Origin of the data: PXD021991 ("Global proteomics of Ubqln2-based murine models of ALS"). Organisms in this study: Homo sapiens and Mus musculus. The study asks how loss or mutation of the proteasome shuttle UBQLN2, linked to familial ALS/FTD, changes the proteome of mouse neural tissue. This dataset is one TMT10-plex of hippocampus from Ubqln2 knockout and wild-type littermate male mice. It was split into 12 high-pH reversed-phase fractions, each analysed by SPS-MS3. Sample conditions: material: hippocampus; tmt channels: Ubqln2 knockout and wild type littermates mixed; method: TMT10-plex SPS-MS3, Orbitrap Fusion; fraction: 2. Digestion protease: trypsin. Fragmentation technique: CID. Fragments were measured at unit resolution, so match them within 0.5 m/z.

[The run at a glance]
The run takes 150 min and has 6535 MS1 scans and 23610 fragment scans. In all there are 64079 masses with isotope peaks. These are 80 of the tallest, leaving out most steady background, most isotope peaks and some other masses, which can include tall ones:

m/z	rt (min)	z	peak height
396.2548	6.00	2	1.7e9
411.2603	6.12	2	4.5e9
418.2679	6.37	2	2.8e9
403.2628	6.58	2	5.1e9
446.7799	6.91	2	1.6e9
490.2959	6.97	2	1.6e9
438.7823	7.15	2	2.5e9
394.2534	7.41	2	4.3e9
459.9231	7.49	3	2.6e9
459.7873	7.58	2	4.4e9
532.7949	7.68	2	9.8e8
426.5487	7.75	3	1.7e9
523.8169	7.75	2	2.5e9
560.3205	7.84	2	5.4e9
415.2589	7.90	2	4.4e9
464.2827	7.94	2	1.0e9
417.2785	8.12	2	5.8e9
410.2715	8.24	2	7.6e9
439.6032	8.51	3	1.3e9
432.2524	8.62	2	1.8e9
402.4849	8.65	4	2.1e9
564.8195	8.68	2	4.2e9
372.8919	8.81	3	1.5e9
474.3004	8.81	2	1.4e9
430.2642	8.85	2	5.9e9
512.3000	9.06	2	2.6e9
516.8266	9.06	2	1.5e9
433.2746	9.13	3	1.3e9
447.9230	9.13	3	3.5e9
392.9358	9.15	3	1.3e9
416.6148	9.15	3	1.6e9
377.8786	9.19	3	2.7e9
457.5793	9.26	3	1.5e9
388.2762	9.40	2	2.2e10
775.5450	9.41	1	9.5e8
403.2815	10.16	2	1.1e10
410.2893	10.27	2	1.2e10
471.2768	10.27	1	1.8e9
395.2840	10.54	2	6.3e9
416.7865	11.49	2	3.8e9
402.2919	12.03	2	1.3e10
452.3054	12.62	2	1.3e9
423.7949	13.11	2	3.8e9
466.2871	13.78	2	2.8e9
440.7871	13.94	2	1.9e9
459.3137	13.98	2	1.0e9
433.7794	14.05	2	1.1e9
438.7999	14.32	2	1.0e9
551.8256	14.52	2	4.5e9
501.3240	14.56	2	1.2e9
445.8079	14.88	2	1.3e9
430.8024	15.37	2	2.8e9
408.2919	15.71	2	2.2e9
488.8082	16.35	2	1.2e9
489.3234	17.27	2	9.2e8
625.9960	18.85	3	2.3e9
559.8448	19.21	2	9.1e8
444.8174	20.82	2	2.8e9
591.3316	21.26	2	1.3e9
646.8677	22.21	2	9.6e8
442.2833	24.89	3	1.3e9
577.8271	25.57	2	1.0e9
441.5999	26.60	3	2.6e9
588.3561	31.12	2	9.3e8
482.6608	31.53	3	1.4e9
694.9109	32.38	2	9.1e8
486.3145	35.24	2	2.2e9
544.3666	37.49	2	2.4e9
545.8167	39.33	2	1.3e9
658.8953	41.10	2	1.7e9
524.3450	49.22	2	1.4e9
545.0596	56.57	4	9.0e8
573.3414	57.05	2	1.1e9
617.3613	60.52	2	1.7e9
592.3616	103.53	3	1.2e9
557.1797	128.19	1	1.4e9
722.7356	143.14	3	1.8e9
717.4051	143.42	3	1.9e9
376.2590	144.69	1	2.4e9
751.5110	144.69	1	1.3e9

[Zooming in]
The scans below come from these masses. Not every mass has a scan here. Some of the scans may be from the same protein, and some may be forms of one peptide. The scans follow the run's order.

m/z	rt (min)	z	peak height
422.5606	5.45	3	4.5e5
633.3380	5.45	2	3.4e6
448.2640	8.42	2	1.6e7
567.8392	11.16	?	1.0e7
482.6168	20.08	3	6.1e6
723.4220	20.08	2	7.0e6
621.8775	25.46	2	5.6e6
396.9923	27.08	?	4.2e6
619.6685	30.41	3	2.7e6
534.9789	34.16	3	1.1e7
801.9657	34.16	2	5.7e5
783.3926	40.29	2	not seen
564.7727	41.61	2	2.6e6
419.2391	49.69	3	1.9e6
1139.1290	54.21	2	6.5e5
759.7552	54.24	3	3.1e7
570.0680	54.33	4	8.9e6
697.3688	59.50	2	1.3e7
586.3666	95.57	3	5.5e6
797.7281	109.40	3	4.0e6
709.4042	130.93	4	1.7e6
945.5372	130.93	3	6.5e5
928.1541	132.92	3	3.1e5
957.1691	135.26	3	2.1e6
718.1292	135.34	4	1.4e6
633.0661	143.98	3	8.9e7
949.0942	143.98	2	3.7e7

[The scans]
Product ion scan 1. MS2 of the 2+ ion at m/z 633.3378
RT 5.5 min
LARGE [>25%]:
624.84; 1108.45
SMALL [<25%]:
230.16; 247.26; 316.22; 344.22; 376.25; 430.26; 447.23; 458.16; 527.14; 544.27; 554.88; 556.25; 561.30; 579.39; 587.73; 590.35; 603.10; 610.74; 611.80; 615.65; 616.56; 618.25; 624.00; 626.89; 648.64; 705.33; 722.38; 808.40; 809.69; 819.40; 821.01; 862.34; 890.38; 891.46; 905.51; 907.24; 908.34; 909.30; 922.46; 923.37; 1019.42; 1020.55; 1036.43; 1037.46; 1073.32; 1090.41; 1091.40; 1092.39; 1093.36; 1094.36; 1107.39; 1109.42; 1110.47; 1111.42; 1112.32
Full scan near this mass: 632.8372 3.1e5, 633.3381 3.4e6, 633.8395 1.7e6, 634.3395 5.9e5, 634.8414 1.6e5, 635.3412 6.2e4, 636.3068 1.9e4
Peak assignments: 376.25 is y1+, 447.23 is y2+, 561.30 is y3+, 808.40 is y5+, 922.46 is y6+, 344.22 is b1+, 458.16 is b2+, 618.25 is b3+, 705.33 is b4+, 819.40 is b5+, 890.38 is b6+, 905.51 is y6-NH3+, 316.22 is a1+, 590.35 is a3+, 862.34 is a6+, 891.46 is b6+ 13C, 923.37 is y6+ 13C
Candidate sequences: {"[TMT6plex]-NNC[Carbamidomethyl]SNAK[TMT6plex]": "99%"}
Protein: Potassium voltage-gated channel subfamily A member 4 (Kcna4, Q61423)

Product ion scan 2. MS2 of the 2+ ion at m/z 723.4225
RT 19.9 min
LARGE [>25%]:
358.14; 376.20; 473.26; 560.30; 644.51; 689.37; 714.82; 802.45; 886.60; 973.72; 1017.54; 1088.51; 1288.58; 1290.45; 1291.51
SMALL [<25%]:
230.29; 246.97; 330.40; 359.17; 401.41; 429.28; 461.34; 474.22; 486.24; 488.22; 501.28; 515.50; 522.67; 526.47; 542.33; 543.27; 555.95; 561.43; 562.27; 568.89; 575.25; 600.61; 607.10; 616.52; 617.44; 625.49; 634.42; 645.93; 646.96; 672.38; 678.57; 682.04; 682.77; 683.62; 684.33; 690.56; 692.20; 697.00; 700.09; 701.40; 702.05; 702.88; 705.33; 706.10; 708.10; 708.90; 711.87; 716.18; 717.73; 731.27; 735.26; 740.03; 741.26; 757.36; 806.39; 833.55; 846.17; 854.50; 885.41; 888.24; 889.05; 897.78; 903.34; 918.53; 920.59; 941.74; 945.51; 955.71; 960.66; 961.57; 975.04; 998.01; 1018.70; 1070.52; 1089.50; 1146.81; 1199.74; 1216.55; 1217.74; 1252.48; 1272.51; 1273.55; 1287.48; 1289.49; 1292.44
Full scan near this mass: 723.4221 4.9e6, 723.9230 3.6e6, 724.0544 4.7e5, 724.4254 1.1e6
Peak assignments: 376.20 is y1+, 473.26 is y2+, 560.30 is y3+, 689.37 is y4+, 802.45 is y5+, 960.66 is y7+, 1017.54 is y8+, 1088.51 is y9+, 358.14 is b1+, 429.28 is b2+, 486.24 is b3+, 644.51 is b5+, 757.36 is b6+, 542.33 is y3-H2O+, 672.38 is y4-NH3+, 885.41 is y6-H2O+, 945.51 is a8+, 714.82 is prec-H2O++, 474.22 is y2+ 13C, 561.43 is y3+ 13C, 690.56 is y4+ 13C, 961.57 is y7+ 13C, 1018.70 is y8+ 13C, 1089.50 is y9+ 13C
Candidate sequences: {"[TMT6plex]-QAGGTIESPK[TMT6plex]": "99%"}
Protein: Protocadherin 9 (Pcdh9, F8VPK8)

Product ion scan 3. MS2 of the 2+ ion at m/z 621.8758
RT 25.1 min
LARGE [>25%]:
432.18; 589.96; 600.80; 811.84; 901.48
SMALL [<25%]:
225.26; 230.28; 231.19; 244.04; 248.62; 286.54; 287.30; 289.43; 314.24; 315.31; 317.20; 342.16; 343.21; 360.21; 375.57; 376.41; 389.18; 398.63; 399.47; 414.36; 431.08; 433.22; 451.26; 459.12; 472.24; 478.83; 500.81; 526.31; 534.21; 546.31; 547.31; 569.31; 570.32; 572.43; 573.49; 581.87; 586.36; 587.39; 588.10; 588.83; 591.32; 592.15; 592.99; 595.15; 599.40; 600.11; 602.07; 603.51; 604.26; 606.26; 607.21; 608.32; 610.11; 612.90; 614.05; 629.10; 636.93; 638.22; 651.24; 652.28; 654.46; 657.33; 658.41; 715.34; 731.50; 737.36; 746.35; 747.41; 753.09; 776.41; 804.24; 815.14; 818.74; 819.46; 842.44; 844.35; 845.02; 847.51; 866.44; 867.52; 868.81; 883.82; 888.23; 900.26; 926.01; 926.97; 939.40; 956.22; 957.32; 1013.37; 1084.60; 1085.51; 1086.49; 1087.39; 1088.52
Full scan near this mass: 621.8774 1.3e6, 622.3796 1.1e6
Peak assignments: 376.41 is y1+, 811.84 is y6+, 317.20 is b1+, 432.18 is b2+, 867.52 is b7+, 586.36 is y3+ or b4+, 657.33 is b5+ or y4+, 612.90 is prec-H2O++, 433.22 is b2+ 13C
Candidate sequences: {"[TMT6plex]-SDPGAPIK[TMT6plex]": "85%"}
Protein: Myosin phosphatase Rho-interacting protein (Mprip, Q5SWZ5)

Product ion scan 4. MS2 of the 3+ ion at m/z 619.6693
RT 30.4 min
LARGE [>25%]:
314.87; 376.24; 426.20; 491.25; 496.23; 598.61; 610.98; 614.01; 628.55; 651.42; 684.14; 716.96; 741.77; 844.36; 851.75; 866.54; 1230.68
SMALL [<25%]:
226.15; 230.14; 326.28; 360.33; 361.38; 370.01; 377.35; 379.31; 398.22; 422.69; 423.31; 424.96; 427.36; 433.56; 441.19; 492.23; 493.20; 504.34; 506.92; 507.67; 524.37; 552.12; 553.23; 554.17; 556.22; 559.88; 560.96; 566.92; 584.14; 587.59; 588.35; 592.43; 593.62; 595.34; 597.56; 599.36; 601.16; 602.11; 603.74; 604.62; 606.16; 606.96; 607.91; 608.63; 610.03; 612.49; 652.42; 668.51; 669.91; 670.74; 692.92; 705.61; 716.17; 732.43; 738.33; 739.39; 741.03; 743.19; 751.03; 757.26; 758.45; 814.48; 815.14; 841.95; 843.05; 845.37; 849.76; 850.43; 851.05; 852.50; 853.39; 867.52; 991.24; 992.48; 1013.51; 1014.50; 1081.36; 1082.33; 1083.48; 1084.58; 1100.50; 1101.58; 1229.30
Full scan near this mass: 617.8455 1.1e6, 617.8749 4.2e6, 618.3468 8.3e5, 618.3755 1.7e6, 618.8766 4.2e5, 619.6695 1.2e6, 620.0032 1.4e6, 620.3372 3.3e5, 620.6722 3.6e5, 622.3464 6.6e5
Peak assignments: 376.24 is y1+, 491.25 is y2+, 314.87 is y3++, 379.31 is y4++, 844.36 is y5+, 422.69 is y5++, 496.23 is y6++, 603.74 is y8++, 426.20 is b2+, 651.42 is b4+, 738.33 is b5+, 866.54 is b6+, 1013.51 is b7+, 1100.50 is b8+, 684.14 is b10++, 398.22 is a2+, 614.01 is prec-H2O+++, 377.35 is y1+ 13C, 427.36 is b2+ 13C, 492.23 is y2+ 13C, 652.42 is b4+ 13C, 845.37 is y5+ 13C, 867.52 is b6+ 13C, 1014.50 is b7+ 13C, 1101.58 is b8+ 13C
Candidate sequences: {"[TMT6plex]-PVPQSQFSEHDK[TMT6plex]": "99%"}
Protein: Tight junction protein 1 (Tjp1, P39447)

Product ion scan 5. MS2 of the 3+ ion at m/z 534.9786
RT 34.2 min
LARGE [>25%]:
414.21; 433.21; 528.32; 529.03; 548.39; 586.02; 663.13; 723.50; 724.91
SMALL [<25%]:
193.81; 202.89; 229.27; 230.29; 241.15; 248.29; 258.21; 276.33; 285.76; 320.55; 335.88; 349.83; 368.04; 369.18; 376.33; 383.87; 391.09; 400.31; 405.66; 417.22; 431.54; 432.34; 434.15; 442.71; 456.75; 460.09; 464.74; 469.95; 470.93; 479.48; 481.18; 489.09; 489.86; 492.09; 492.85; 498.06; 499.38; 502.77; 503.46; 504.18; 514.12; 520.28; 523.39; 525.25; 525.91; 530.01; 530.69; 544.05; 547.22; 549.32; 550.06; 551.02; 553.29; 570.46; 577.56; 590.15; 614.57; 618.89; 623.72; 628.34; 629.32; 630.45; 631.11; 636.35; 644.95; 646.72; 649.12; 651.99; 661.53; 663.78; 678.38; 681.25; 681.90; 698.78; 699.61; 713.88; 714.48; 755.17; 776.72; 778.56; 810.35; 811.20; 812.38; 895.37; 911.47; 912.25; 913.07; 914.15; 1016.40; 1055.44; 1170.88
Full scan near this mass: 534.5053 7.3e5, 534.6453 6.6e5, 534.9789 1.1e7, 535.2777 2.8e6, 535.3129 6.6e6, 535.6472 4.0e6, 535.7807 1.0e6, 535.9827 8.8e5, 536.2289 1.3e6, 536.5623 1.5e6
Peak assignments: 376.33 is y1+, 433.21 is y2+, 548.39 is y3+, 663.13 is y4+, 499.38 is b2+, 570.46 is b3+, 414.21 is b5++, 470.93 is b6++, 528.32 is b7++, 586.02 is b8++, 614.57 is b9++, 434.15 is y2+ 13C, 549.32 is y3+ 13C
Candidate sequences: {"[TMT6plex]-RLAQELDDGK[TMT6plex]": "99%"}
Protein: Phosphoacetylglucosamine mutase (Pgm3, Q9CYR6)

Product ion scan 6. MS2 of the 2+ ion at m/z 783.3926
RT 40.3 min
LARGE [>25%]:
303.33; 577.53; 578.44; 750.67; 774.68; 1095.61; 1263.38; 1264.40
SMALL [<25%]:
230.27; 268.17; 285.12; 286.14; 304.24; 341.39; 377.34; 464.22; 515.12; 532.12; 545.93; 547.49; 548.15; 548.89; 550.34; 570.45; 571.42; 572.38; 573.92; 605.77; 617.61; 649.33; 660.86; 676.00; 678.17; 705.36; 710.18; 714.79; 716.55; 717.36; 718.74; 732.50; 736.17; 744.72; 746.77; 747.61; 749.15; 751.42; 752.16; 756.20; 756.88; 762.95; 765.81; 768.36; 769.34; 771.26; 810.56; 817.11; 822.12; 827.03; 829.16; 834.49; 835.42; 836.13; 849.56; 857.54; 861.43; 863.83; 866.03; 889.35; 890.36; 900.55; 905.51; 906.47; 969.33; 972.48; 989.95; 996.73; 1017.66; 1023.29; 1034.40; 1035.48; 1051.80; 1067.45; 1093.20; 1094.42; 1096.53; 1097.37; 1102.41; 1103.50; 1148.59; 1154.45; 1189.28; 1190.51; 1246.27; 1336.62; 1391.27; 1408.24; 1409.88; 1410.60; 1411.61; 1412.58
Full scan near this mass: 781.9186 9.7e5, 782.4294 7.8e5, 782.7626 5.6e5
Peak assignments: 303.33 is y2+, 532.12 is y4+, 732.50 is y6+, 861.43 is y7+, 1102.41 is y9+, 377.34 is b1+, 464.22 is b2+, 577.53 is b3+, 705.36 is b4+, 834.49 is b5+, 905.51 is b6+, 1034.40 is b7+, 1148.59 is b8+, 1263.38 is b9+, 285.12 is y2-H2O+, 286.14 is y2-NH3+, 972.48 is y8-NH3+, 774.68 is prec-H2O++, 835.42 is b5+ 13C, 906.47 is b6+ 13C, 1035.48 is b7+ 13C, 1103.50 is y9+ 13C, 1264.40 is b9+ 13C
Candidate sequences: {"[TMT6plex]-FSLQEAENDQR": "99%"}
Protein: Protocadherin Fat 4 (Fat4, Q2PZL6)

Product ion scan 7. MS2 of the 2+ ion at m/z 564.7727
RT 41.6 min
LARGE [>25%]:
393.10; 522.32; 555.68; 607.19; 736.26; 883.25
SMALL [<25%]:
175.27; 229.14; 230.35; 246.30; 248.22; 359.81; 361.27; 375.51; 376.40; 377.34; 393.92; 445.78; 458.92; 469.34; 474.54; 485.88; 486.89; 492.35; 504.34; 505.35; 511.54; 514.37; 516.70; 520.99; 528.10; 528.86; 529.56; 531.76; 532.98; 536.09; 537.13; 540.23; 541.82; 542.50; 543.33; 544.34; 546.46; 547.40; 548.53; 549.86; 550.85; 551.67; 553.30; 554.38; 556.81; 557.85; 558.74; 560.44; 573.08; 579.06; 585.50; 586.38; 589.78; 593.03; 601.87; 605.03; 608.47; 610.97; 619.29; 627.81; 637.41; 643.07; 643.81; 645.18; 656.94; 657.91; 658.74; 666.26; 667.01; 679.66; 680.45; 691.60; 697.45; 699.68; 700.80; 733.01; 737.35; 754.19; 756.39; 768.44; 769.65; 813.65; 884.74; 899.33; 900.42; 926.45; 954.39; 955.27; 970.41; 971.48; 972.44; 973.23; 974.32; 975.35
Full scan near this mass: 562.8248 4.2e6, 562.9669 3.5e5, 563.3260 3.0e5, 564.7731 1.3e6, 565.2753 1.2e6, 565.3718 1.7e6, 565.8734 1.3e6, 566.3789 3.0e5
Peak assignments: 175.27 is y1+, 246.30 is y2+, 393.10 is y3+, 522.32 is y4+, 768.44 is y6+, 361.27 is b1+, 607.19 is b3+, 736.26 is b4+, 883.25 is b5+, 954.39 is b6+, 619.29 is y5-H2O+, 555.68 is prec-H2O++, 393.92 is y3+ 13C, 737.35 is b4+ 13C, 955.27 is b6+ 13C
Candidate sequences: {"[TMT6plex]-MMDEFAR": "99%"}
Protein: Guided entry of tail-anchored proteins factor 1 (Get1, Q8K0D7)

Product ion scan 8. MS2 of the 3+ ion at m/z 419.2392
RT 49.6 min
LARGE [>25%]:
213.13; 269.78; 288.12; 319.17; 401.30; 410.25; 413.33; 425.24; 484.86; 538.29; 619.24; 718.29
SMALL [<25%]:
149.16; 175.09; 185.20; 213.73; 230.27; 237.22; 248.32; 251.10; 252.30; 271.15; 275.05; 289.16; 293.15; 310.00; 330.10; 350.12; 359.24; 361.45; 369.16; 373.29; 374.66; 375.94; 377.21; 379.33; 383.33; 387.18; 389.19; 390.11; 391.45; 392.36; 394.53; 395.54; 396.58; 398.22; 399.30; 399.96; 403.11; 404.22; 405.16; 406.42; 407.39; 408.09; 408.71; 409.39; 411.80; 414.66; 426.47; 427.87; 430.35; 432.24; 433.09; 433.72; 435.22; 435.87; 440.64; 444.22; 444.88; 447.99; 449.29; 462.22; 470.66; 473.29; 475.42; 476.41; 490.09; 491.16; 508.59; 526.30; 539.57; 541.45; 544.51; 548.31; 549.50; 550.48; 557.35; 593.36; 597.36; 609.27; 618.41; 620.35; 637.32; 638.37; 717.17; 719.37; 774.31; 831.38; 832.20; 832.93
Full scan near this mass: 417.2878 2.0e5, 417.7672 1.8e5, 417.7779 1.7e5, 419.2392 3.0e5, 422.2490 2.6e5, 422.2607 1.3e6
Peak assignments: 175.09 is y1+, 288.12 is y2+, 425.24 is y3+, 538.29 is y4+, 269.78 is y4++, 637.32 is y5+, 319.17 is y5++, 359.24 is b1+, 490.09 is b2+, 619.24 is b3+, 718.29 is b4+, 831.38 is b5+, 484.86 is b6++, 541.45 is b7++, 462.22 is a2+, 213.13 is y5+++ or y3++, 413.33 is prec-H2O+++, 491.16 is b2+ 13C, 620.35 is b3+ 13C, 638.37 is y5+ 13C, 719.37 is b4+ 13C, 832.20 is b5+ 13C
Candidate sequences: {"[TMT6plex]-EMEVLHLR": "99%"}
Protein: Fibroblast growth factor receptor 1 (Fgfr1, P16092)

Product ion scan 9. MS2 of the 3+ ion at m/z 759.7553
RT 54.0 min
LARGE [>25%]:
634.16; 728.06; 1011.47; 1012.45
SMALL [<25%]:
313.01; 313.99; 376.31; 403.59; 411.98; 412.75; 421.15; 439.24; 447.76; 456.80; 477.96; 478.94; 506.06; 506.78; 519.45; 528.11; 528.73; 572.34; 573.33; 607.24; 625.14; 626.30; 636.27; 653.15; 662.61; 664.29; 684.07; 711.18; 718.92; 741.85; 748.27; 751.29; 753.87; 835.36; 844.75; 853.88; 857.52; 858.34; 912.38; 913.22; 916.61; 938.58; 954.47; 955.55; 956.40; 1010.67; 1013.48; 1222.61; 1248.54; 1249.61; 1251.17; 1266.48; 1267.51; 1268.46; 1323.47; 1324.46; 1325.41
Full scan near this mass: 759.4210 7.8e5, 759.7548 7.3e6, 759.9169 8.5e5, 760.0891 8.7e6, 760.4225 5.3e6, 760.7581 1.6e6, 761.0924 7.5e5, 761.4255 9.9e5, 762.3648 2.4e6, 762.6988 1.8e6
Peak assignments: 572.34 is y3+, 954.47 is y7+, 477.96 is y7++, 528.73 is y8++, 634.16 is y10++, 626.30 is b4+, 912.38 is b7+, 456.80 is b7++, 1011.47 is b8+, 1323.47 is b11+, 662.61 is b11++, 1249.61 is y10-NH3+, 447.76 is b7-H2O++, 625.14 is y10-H2O++ or y10-NH3++, 573.33 is y3+ 13C, 913.22 is b7+ 13C, 955.55 is y7+ 13C, 1012.45 is b8+ 13C, 1324.46 is b11+ 13C
Candidate sequences: {"[TMT6plex]-SPPDQSAVPNTPPSTPVK[TMT6plex]": "99%"}
Protein: Alpha-adducin (Add1, Q9QYC0)

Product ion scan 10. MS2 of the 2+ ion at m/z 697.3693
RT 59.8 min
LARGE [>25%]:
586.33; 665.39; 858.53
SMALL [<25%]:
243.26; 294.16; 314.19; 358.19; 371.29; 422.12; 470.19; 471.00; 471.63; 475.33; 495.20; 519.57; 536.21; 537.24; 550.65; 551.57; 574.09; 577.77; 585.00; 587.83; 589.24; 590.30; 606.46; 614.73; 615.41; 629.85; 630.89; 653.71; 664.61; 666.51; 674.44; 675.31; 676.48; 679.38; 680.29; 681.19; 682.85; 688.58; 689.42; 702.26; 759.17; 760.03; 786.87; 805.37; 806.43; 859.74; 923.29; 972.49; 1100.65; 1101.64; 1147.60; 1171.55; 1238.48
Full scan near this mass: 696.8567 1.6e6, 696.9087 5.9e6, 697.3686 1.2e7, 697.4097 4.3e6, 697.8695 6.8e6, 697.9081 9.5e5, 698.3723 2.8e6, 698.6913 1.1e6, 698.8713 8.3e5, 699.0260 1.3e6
Peak assignments: 294.16 is y3+, 422.12 is y4+, 536.21 is y5+, 805.37 is y8+, 589.24 is b4+, 702.26 is b5+, 858.53 is b7+, 972.49 is b8+, 1100.65 is b9+, 1171.55 is b10+, 674.44 is a5+, 688.58 is prec-H2O++, 537.24 is y5+ 13C, 590.30 is b4+ 13C, 806.43 is y8+ 13C, 1101.64 is b9+ 13C
Candidate sequences: {"[TMT6plex]-GSTNLGVNQAGF": "99%"}
Protein: Alpha-adducin (Add1, Q9QYC0)

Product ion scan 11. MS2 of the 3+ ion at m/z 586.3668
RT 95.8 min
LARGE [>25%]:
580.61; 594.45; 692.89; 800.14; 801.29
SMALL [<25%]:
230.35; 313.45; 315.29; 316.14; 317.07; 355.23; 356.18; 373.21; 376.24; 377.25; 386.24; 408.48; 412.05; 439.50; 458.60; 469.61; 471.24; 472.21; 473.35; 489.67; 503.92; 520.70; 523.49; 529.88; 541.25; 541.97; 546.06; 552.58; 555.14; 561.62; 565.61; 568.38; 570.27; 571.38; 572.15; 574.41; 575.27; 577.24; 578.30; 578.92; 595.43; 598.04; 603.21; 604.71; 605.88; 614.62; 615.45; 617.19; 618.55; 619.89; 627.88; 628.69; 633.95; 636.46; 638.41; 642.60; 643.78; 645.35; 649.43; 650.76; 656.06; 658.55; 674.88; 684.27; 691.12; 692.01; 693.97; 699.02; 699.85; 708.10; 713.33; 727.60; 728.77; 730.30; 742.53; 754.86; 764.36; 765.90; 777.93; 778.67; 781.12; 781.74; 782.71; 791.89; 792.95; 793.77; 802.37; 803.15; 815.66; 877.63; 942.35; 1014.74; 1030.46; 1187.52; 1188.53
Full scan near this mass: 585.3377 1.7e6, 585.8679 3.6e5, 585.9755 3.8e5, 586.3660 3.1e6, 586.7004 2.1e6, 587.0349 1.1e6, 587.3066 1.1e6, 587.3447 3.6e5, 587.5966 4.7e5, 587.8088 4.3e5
Peak assignments: 373.21 is y3+, 877.63 is y5+, 439.50 is y5++, 1187.52 is y8+, 594.45 is y8++, 643.78 is y9++, 708.10 is y10++, 471.24 is b2+, 570.27 is b3+, 692.89 is b8++, 791.89 is b10++, 764.36 is b5-NH3+, 580.61 is prec-H2O+++, 472.21 is b2+ 13C, 1188.53 is y8+ 13C
Candidate sequences: {"[TMT6plex]-LQVPNVFK[TMT6plex]PTR": "99%"}
Protein: Electroneutral sodium bicarbonate exchanger 1 (Slc4a8, Q8JZR6)

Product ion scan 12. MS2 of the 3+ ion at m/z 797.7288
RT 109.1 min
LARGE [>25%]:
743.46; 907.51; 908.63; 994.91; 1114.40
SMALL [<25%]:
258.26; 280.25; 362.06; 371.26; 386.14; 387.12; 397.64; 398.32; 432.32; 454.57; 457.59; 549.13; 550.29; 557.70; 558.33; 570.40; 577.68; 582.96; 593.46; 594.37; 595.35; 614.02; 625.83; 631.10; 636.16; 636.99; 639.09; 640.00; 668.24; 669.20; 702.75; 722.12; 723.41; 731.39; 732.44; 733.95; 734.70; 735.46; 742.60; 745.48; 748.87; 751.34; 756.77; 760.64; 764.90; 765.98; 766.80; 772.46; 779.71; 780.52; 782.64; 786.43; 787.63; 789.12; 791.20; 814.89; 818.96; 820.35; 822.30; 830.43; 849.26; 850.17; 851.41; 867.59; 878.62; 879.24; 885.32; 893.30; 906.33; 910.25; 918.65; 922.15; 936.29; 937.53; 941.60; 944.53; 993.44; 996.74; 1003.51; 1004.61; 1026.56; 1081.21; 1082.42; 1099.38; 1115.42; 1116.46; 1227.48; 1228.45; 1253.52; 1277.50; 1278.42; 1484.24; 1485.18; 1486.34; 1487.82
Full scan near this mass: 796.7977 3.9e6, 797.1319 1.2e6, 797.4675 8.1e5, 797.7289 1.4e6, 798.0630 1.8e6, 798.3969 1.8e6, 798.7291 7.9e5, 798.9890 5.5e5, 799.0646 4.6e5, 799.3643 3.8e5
Peak assignments: 386.14 is y3+, 549.13 is y4+, 636.16 is y5+, 1114.40 is y9+, 557.70 is y9++, 1227.48 is y10+, 742.60 is y12++, 432.32 is b2+, 723.41 is b4+, 397.64 is b5++, 907.51 is b6+, 1004.61 is b7+, 1277.50 is b9+, 731.39 is b11++, 878.62 is b13++, 922.15 is b14++, 1003.51 is b15++, 994.91 is b15-H2O++ or b15-NH3++, 387.12 is y3+ 13C, 550.29 is y4+ 13C, 908.63 is b6+ 13C, 1115.42 is y9+ 13C, 1228.45 is y10+ 13C
Candidate sequences: {"[TMT6plex]-TTYQALPC[Carbamidomethyl]LPSMYSYPNR": "99%"}
Protein: Coatomer subunit alpha (Copa, Q8CIE6)

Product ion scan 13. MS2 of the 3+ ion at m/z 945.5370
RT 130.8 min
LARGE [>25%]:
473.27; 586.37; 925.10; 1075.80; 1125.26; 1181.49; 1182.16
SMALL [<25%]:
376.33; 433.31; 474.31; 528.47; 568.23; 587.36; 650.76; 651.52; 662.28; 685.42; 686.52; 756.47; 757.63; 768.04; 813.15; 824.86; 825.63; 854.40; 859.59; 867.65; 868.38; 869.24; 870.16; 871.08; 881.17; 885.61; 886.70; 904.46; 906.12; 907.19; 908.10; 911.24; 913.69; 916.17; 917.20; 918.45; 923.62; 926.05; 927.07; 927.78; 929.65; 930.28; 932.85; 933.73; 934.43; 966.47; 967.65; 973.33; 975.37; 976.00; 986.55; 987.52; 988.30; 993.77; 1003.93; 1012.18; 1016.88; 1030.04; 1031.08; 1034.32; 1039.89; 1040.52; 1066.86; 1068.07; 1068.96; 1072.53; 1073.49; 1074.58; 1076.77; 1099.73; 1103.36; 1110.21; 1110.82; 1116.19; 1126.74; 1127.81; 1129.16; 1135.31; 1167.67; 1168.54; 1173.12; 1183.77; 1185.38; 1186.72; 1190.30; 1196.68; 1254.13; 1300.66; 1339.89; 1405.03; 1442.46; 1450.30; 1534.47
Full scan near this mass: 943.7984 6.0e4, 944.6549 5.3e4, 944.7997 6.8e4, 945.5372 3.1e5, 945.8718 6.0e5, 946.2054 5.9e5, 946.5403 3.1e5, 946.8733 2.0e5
Peak assignments: 376.33 is y1+, 473.27 is y2+, 586.37 is y3+, 685.42 is y4+, 756.47 is y5+, 885.61 is y6+, 986.55 is y7+, 1099.73 is y8+, 1186.72 is y9+, 1072.53 is b5+, 824.86 is b10++, 925.10 is b12++, 976.00 is b13++, 1040.52 is b14++, 1075.80 is b15++, 1125.26 is b16++, 1181.49 is b17++, 1167.67 is b6-H2O+, 916.17 is b12-H2O++, 1116.19 is b16-H2O++, 650.76 is y10++ or b7++, 474.31 is y2+ 13C, 587.36 is y3+ 13C, 757.63 is y5+ 13C, 987.52 is y7+ 13C, 1073.49 is b5+ 13C
Candidate sequences: {"[TMT6plex]-VK[TMT6plex]PEC[Carbamidomethyl]LDAYNSLTEAVLPK[TMT6plex]": "99%"}
Protein: Protein NipSnap homolog 1 (Nipsnap1, O55125)

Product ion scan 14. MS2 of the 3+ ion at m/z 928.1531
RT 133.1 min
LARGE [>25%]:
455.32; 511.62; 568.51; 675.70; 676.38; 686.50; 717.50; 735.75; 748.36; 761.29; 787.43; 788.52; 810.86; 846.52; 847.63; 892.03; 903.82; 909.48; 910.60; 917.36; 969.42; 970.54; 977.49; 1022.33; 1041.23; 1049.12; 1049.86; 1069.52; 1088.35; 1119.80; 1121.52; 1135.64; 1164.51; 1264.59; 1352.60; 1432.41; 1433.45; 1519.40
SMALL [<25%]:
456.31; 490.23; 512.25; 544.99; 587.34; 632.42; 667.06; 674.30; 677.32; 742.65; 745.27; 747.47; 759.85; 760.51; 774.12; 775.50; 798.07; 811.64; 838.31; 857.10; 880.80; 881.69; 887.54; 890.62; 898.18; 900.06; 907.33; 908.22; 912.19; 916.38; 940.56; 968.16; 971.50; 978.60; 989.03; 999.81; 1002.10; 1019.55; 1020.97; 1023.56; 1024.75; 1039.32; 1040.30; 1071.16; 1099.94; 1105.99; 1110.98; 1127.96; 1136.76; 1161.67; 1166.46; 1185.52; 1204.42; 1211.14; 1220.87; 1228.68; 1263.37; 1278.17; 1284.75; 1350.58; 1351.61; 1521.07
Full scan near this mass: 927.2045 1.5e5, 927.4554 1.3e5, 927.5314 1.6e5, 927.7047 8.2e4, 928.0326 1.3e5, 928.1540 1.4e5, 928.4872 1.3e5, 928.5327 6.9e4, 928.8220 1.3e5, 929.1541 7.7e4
Peak assignments: 490.23 is y2+, 686.50 is y4+, 846.52 is y5+, 977.49 is y6+, 760.51 is y11++, 909.48 is b7+, 455.32 is b7++, 1135.64 is b9+, 568.51 is b9++, 632.42 is b10++, 676.38 is b11++, 810.86 is b14++, 903.82 is b15++, 969.42 is b16++, 1049.12 is b17++, 1204.42 is b20++, 1022.33 is y16++ or b8+, 847.63 is y5+ 13C, 978.60 is y6+ 13C
Candidate sequences: {"[TMT6plex]-GHSEVVAILQSPGDWMC[Carbamidomethyl]PVNK[TMT6plex]": "99%"}
Protein: E3 ubiquitin-protein ligase HECTD1 (Hectd1, Q69ZR2)

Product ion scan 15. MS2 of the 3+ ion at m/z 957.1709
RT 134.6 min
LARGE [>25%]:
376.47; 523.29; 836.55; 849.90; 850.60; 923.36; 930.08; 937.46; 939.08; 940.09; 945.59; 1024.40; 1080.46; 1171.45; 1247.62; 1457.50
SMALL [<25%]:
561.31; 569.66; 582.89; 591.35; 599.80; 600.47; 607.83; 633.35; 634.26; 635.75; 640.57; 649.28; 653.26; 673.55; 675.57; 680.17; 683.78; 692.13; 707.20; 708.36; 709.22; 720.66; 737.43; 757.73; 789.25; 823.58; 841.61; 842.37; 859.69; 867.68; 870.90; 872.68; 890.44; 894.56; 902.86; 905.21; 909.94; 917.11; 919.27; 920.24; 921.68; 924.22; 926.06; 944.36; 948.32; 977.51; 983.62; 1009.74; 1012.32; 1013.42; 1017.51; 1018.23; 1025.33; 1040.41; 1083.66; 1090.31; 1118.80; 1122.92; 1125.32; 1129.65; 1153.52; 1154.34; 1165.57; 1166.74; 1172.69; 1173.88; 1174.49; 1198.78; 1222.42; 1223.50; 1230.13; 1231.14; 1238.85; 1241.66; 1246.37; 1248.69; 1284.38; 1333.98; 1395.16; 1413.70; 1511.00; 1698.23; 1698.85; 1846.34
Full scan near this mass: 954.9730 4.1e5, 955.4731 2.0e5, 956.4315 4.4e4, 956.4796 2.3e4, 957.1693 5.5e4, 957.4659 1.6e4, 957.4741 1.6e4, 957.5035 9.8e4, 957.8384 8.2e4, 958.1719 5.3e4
Peak assignments: 376.47 is y1+, 523.29 is y2+, 708.36 is y4+, 823.58 is y5+, 937.46 is y6+, 1024.40 is y7+, 1171.45 is y8+, 707.20 is y10++, 836.55 is y12++, 640.57 is b4+, 842.37 is b6+, 680.17 is b10++, 1457.50 is b11+, 1698.85 is b13+, 849.90 is b13++, 923.36 is b14++, 1247.62 is b20++, 633.35 is y3-H2O+, 919.27 is y6-H2O+, 1153.52 is y8-H2O+, 737.43 is b5-H2O+, 1198.78 is b9+ or y19-H2O++, 1025.33 is y7+ 13C
Candidate sequences: {"[TMT6plex]-ILIADSNNQC[Carbamidomethyl]VQIFSNDGQFK[TMT6plex]": "99%"}
Protein: Tripartite motif-containing protein 2 (Trim2, Q9ESN6)

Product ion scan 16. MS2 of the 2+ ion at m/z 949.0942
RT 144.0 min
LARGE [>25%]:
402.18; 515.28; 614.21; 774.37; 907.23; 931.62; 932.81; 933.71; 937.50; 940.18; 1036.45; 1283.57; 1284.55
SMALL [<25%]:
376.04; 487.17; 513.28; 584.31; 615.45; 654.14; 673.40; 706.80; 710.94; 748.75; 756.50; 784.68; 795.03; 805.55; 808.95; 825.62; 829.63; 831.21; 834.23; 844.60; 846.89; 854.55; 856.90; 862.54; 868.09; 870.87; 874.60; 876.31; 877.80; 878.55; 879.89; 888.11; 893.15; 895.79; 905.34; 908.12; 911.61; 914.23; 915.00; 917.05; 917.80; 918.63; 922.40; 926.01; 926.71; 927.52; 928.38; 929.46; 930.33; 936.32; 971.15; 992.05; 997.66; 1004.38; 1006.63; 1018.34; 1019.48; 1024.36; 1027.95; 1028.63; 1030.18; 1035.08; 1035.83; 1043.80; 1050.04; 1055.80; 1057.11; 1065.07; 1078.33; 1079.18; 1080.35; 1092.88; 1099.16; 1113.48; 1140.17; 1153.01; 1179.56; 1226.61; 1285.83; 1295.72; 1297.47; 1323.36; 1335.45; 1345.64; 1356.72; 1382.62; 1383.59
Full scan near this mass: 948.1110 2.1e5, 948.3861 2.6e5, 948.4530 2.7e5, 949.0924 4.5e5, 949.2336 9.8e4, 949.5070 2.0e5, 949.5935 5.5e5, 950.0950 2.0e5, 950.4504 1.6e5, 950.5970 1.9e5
Peak assignments: 844.60 is y5+, 402.18 is b2+, 515.28 is b3+, 614.21 is b4+, 1295.72 is b11+, 940.18 is prec-H2O++
Candidate sequences: {"[TMT6plex]-GDLVPSGVVLELLK[TMT6plex]": "95%"}
Protein: Adenylate kinase isoenzyme 5 (Ak5, Q920P5)

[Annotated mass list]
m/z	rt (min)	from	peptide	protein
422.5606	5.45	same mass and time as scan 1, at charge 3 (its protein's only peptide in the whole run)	[TMT6plex]-NNC[Carbamidomethyl]SNAK[TMT6plex]	Kcna4 (rests on one peptide)
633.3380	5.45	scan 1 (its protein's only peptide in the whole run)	[TMT6plex]-NNC[Carbamidomethyl]SNAK[TMT6plex]	Kcna4 (rests on one peptide)
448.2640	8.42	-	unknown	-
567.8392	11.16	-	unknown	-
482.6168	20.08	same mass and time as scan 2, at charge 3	[TMT6plex]-QAGGTIESPK[TMT6plex]	Pcdh9
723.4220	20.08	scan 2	[TMT6plex]-QAGGTIESPK[TMT6plex]	Pcdh9
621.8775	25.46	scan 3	[TMT6plex]-SDPGAPIK[TMT6plex]	Mprip
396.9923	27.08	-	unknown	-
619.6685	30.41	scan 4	[TMT6plex]-PVPQSQFSEHDK[TMT6plex]	Tjp1
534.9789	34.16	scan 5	[TMT6plex]-RLAQELDDGK[TMT6plex]	Pgm3
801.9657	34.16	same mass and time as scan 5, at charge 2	[TMT6plex]-RLAQELDDGK[TMT6plex]	Pgm3
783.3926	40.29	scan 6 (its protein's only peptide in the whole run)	[TMT6plex]-FSLQEAENDQR	Fat4 (rests on one peptide)
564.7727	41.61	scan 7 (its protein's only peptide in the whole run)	[TMT6plex]-MMDEFAR	Get1 (rests on one peptide)
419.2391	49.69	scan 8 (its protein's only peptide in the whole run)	[TMT6plex]-EMEVLHLR	Fgfr1 (rests on one peptide)
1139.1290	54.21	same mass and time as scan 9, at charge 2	[TMT6plex]-SPPDQSAVPNTPPSTPVK[TMT6plex]	Add1
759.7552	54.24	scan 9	[TMT6plex]-SPPDQSAVPNTPPSTPVK[TMT6plex]	Add1
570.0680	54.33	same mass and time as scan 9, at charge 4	[TMT6plex]-SPPDQSAVPNTPPSTPVK[TMT6plex]	Add1
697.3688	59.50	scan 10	[TMT6plex]-GSTNLGVNQAGF	Add1
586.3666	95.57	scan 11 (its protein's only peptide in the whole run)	[TMT6plex]-LQVPNVFK[TMT6plex]PTR	Slc4a8 (rests on one peptide)
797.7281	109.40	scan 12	[TMT6plex]-TTYQALPC[Carbamidomethyl]LPSMYSYPNR	Copa
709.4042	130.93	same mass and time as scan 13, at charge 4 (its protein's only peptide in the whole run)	[TMT6plex]-VK[TMT6plex]PEC[Carbamidomethyl]LDAYNSLTEAVLPK[TMT6plex]	Nipsnap1 (rests on one peptide)
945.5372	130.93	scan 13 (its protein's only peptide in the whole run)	[TMT6plex]-VK[TMT6plex]PEC[Carbamidomethyl]LDAYNSLTEAVLPK[TMT6plex]	Nipsnap1 (rests on one peptide)
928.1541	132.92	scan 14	[TMT6plex]-GHSEVVAILQSPGDWMC[Carbamidomethyl]PVNK[TMT6plex]	Hectd1
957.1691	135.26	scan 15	[TMT6plex]-ILIADSNNQC[Carbamidomethyl]VQIFSNDGQFK[TMT6plex]	Trim2
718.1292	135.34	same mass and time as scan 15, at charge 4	[TMT6plex]-ILIADSNNQC[Carbamidomethyl]VQIFSNDGQFK[TMT6plex]	Trim2
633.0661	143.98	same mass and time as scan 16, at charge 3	[TMT6plex]-GDLVPSGVVLELLK[TMT6plex]	Ak5
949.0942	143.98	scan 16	[TMT6plex]-GDLVPSGVVLELLK[TMT6plex]	Ak5

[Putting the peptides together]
- Scans 9 and 10: 2 peptides of Alpha-adducin (Add1, Q9QYC0). These scans cover residues 210-221 and 600-617 of its 735 residues.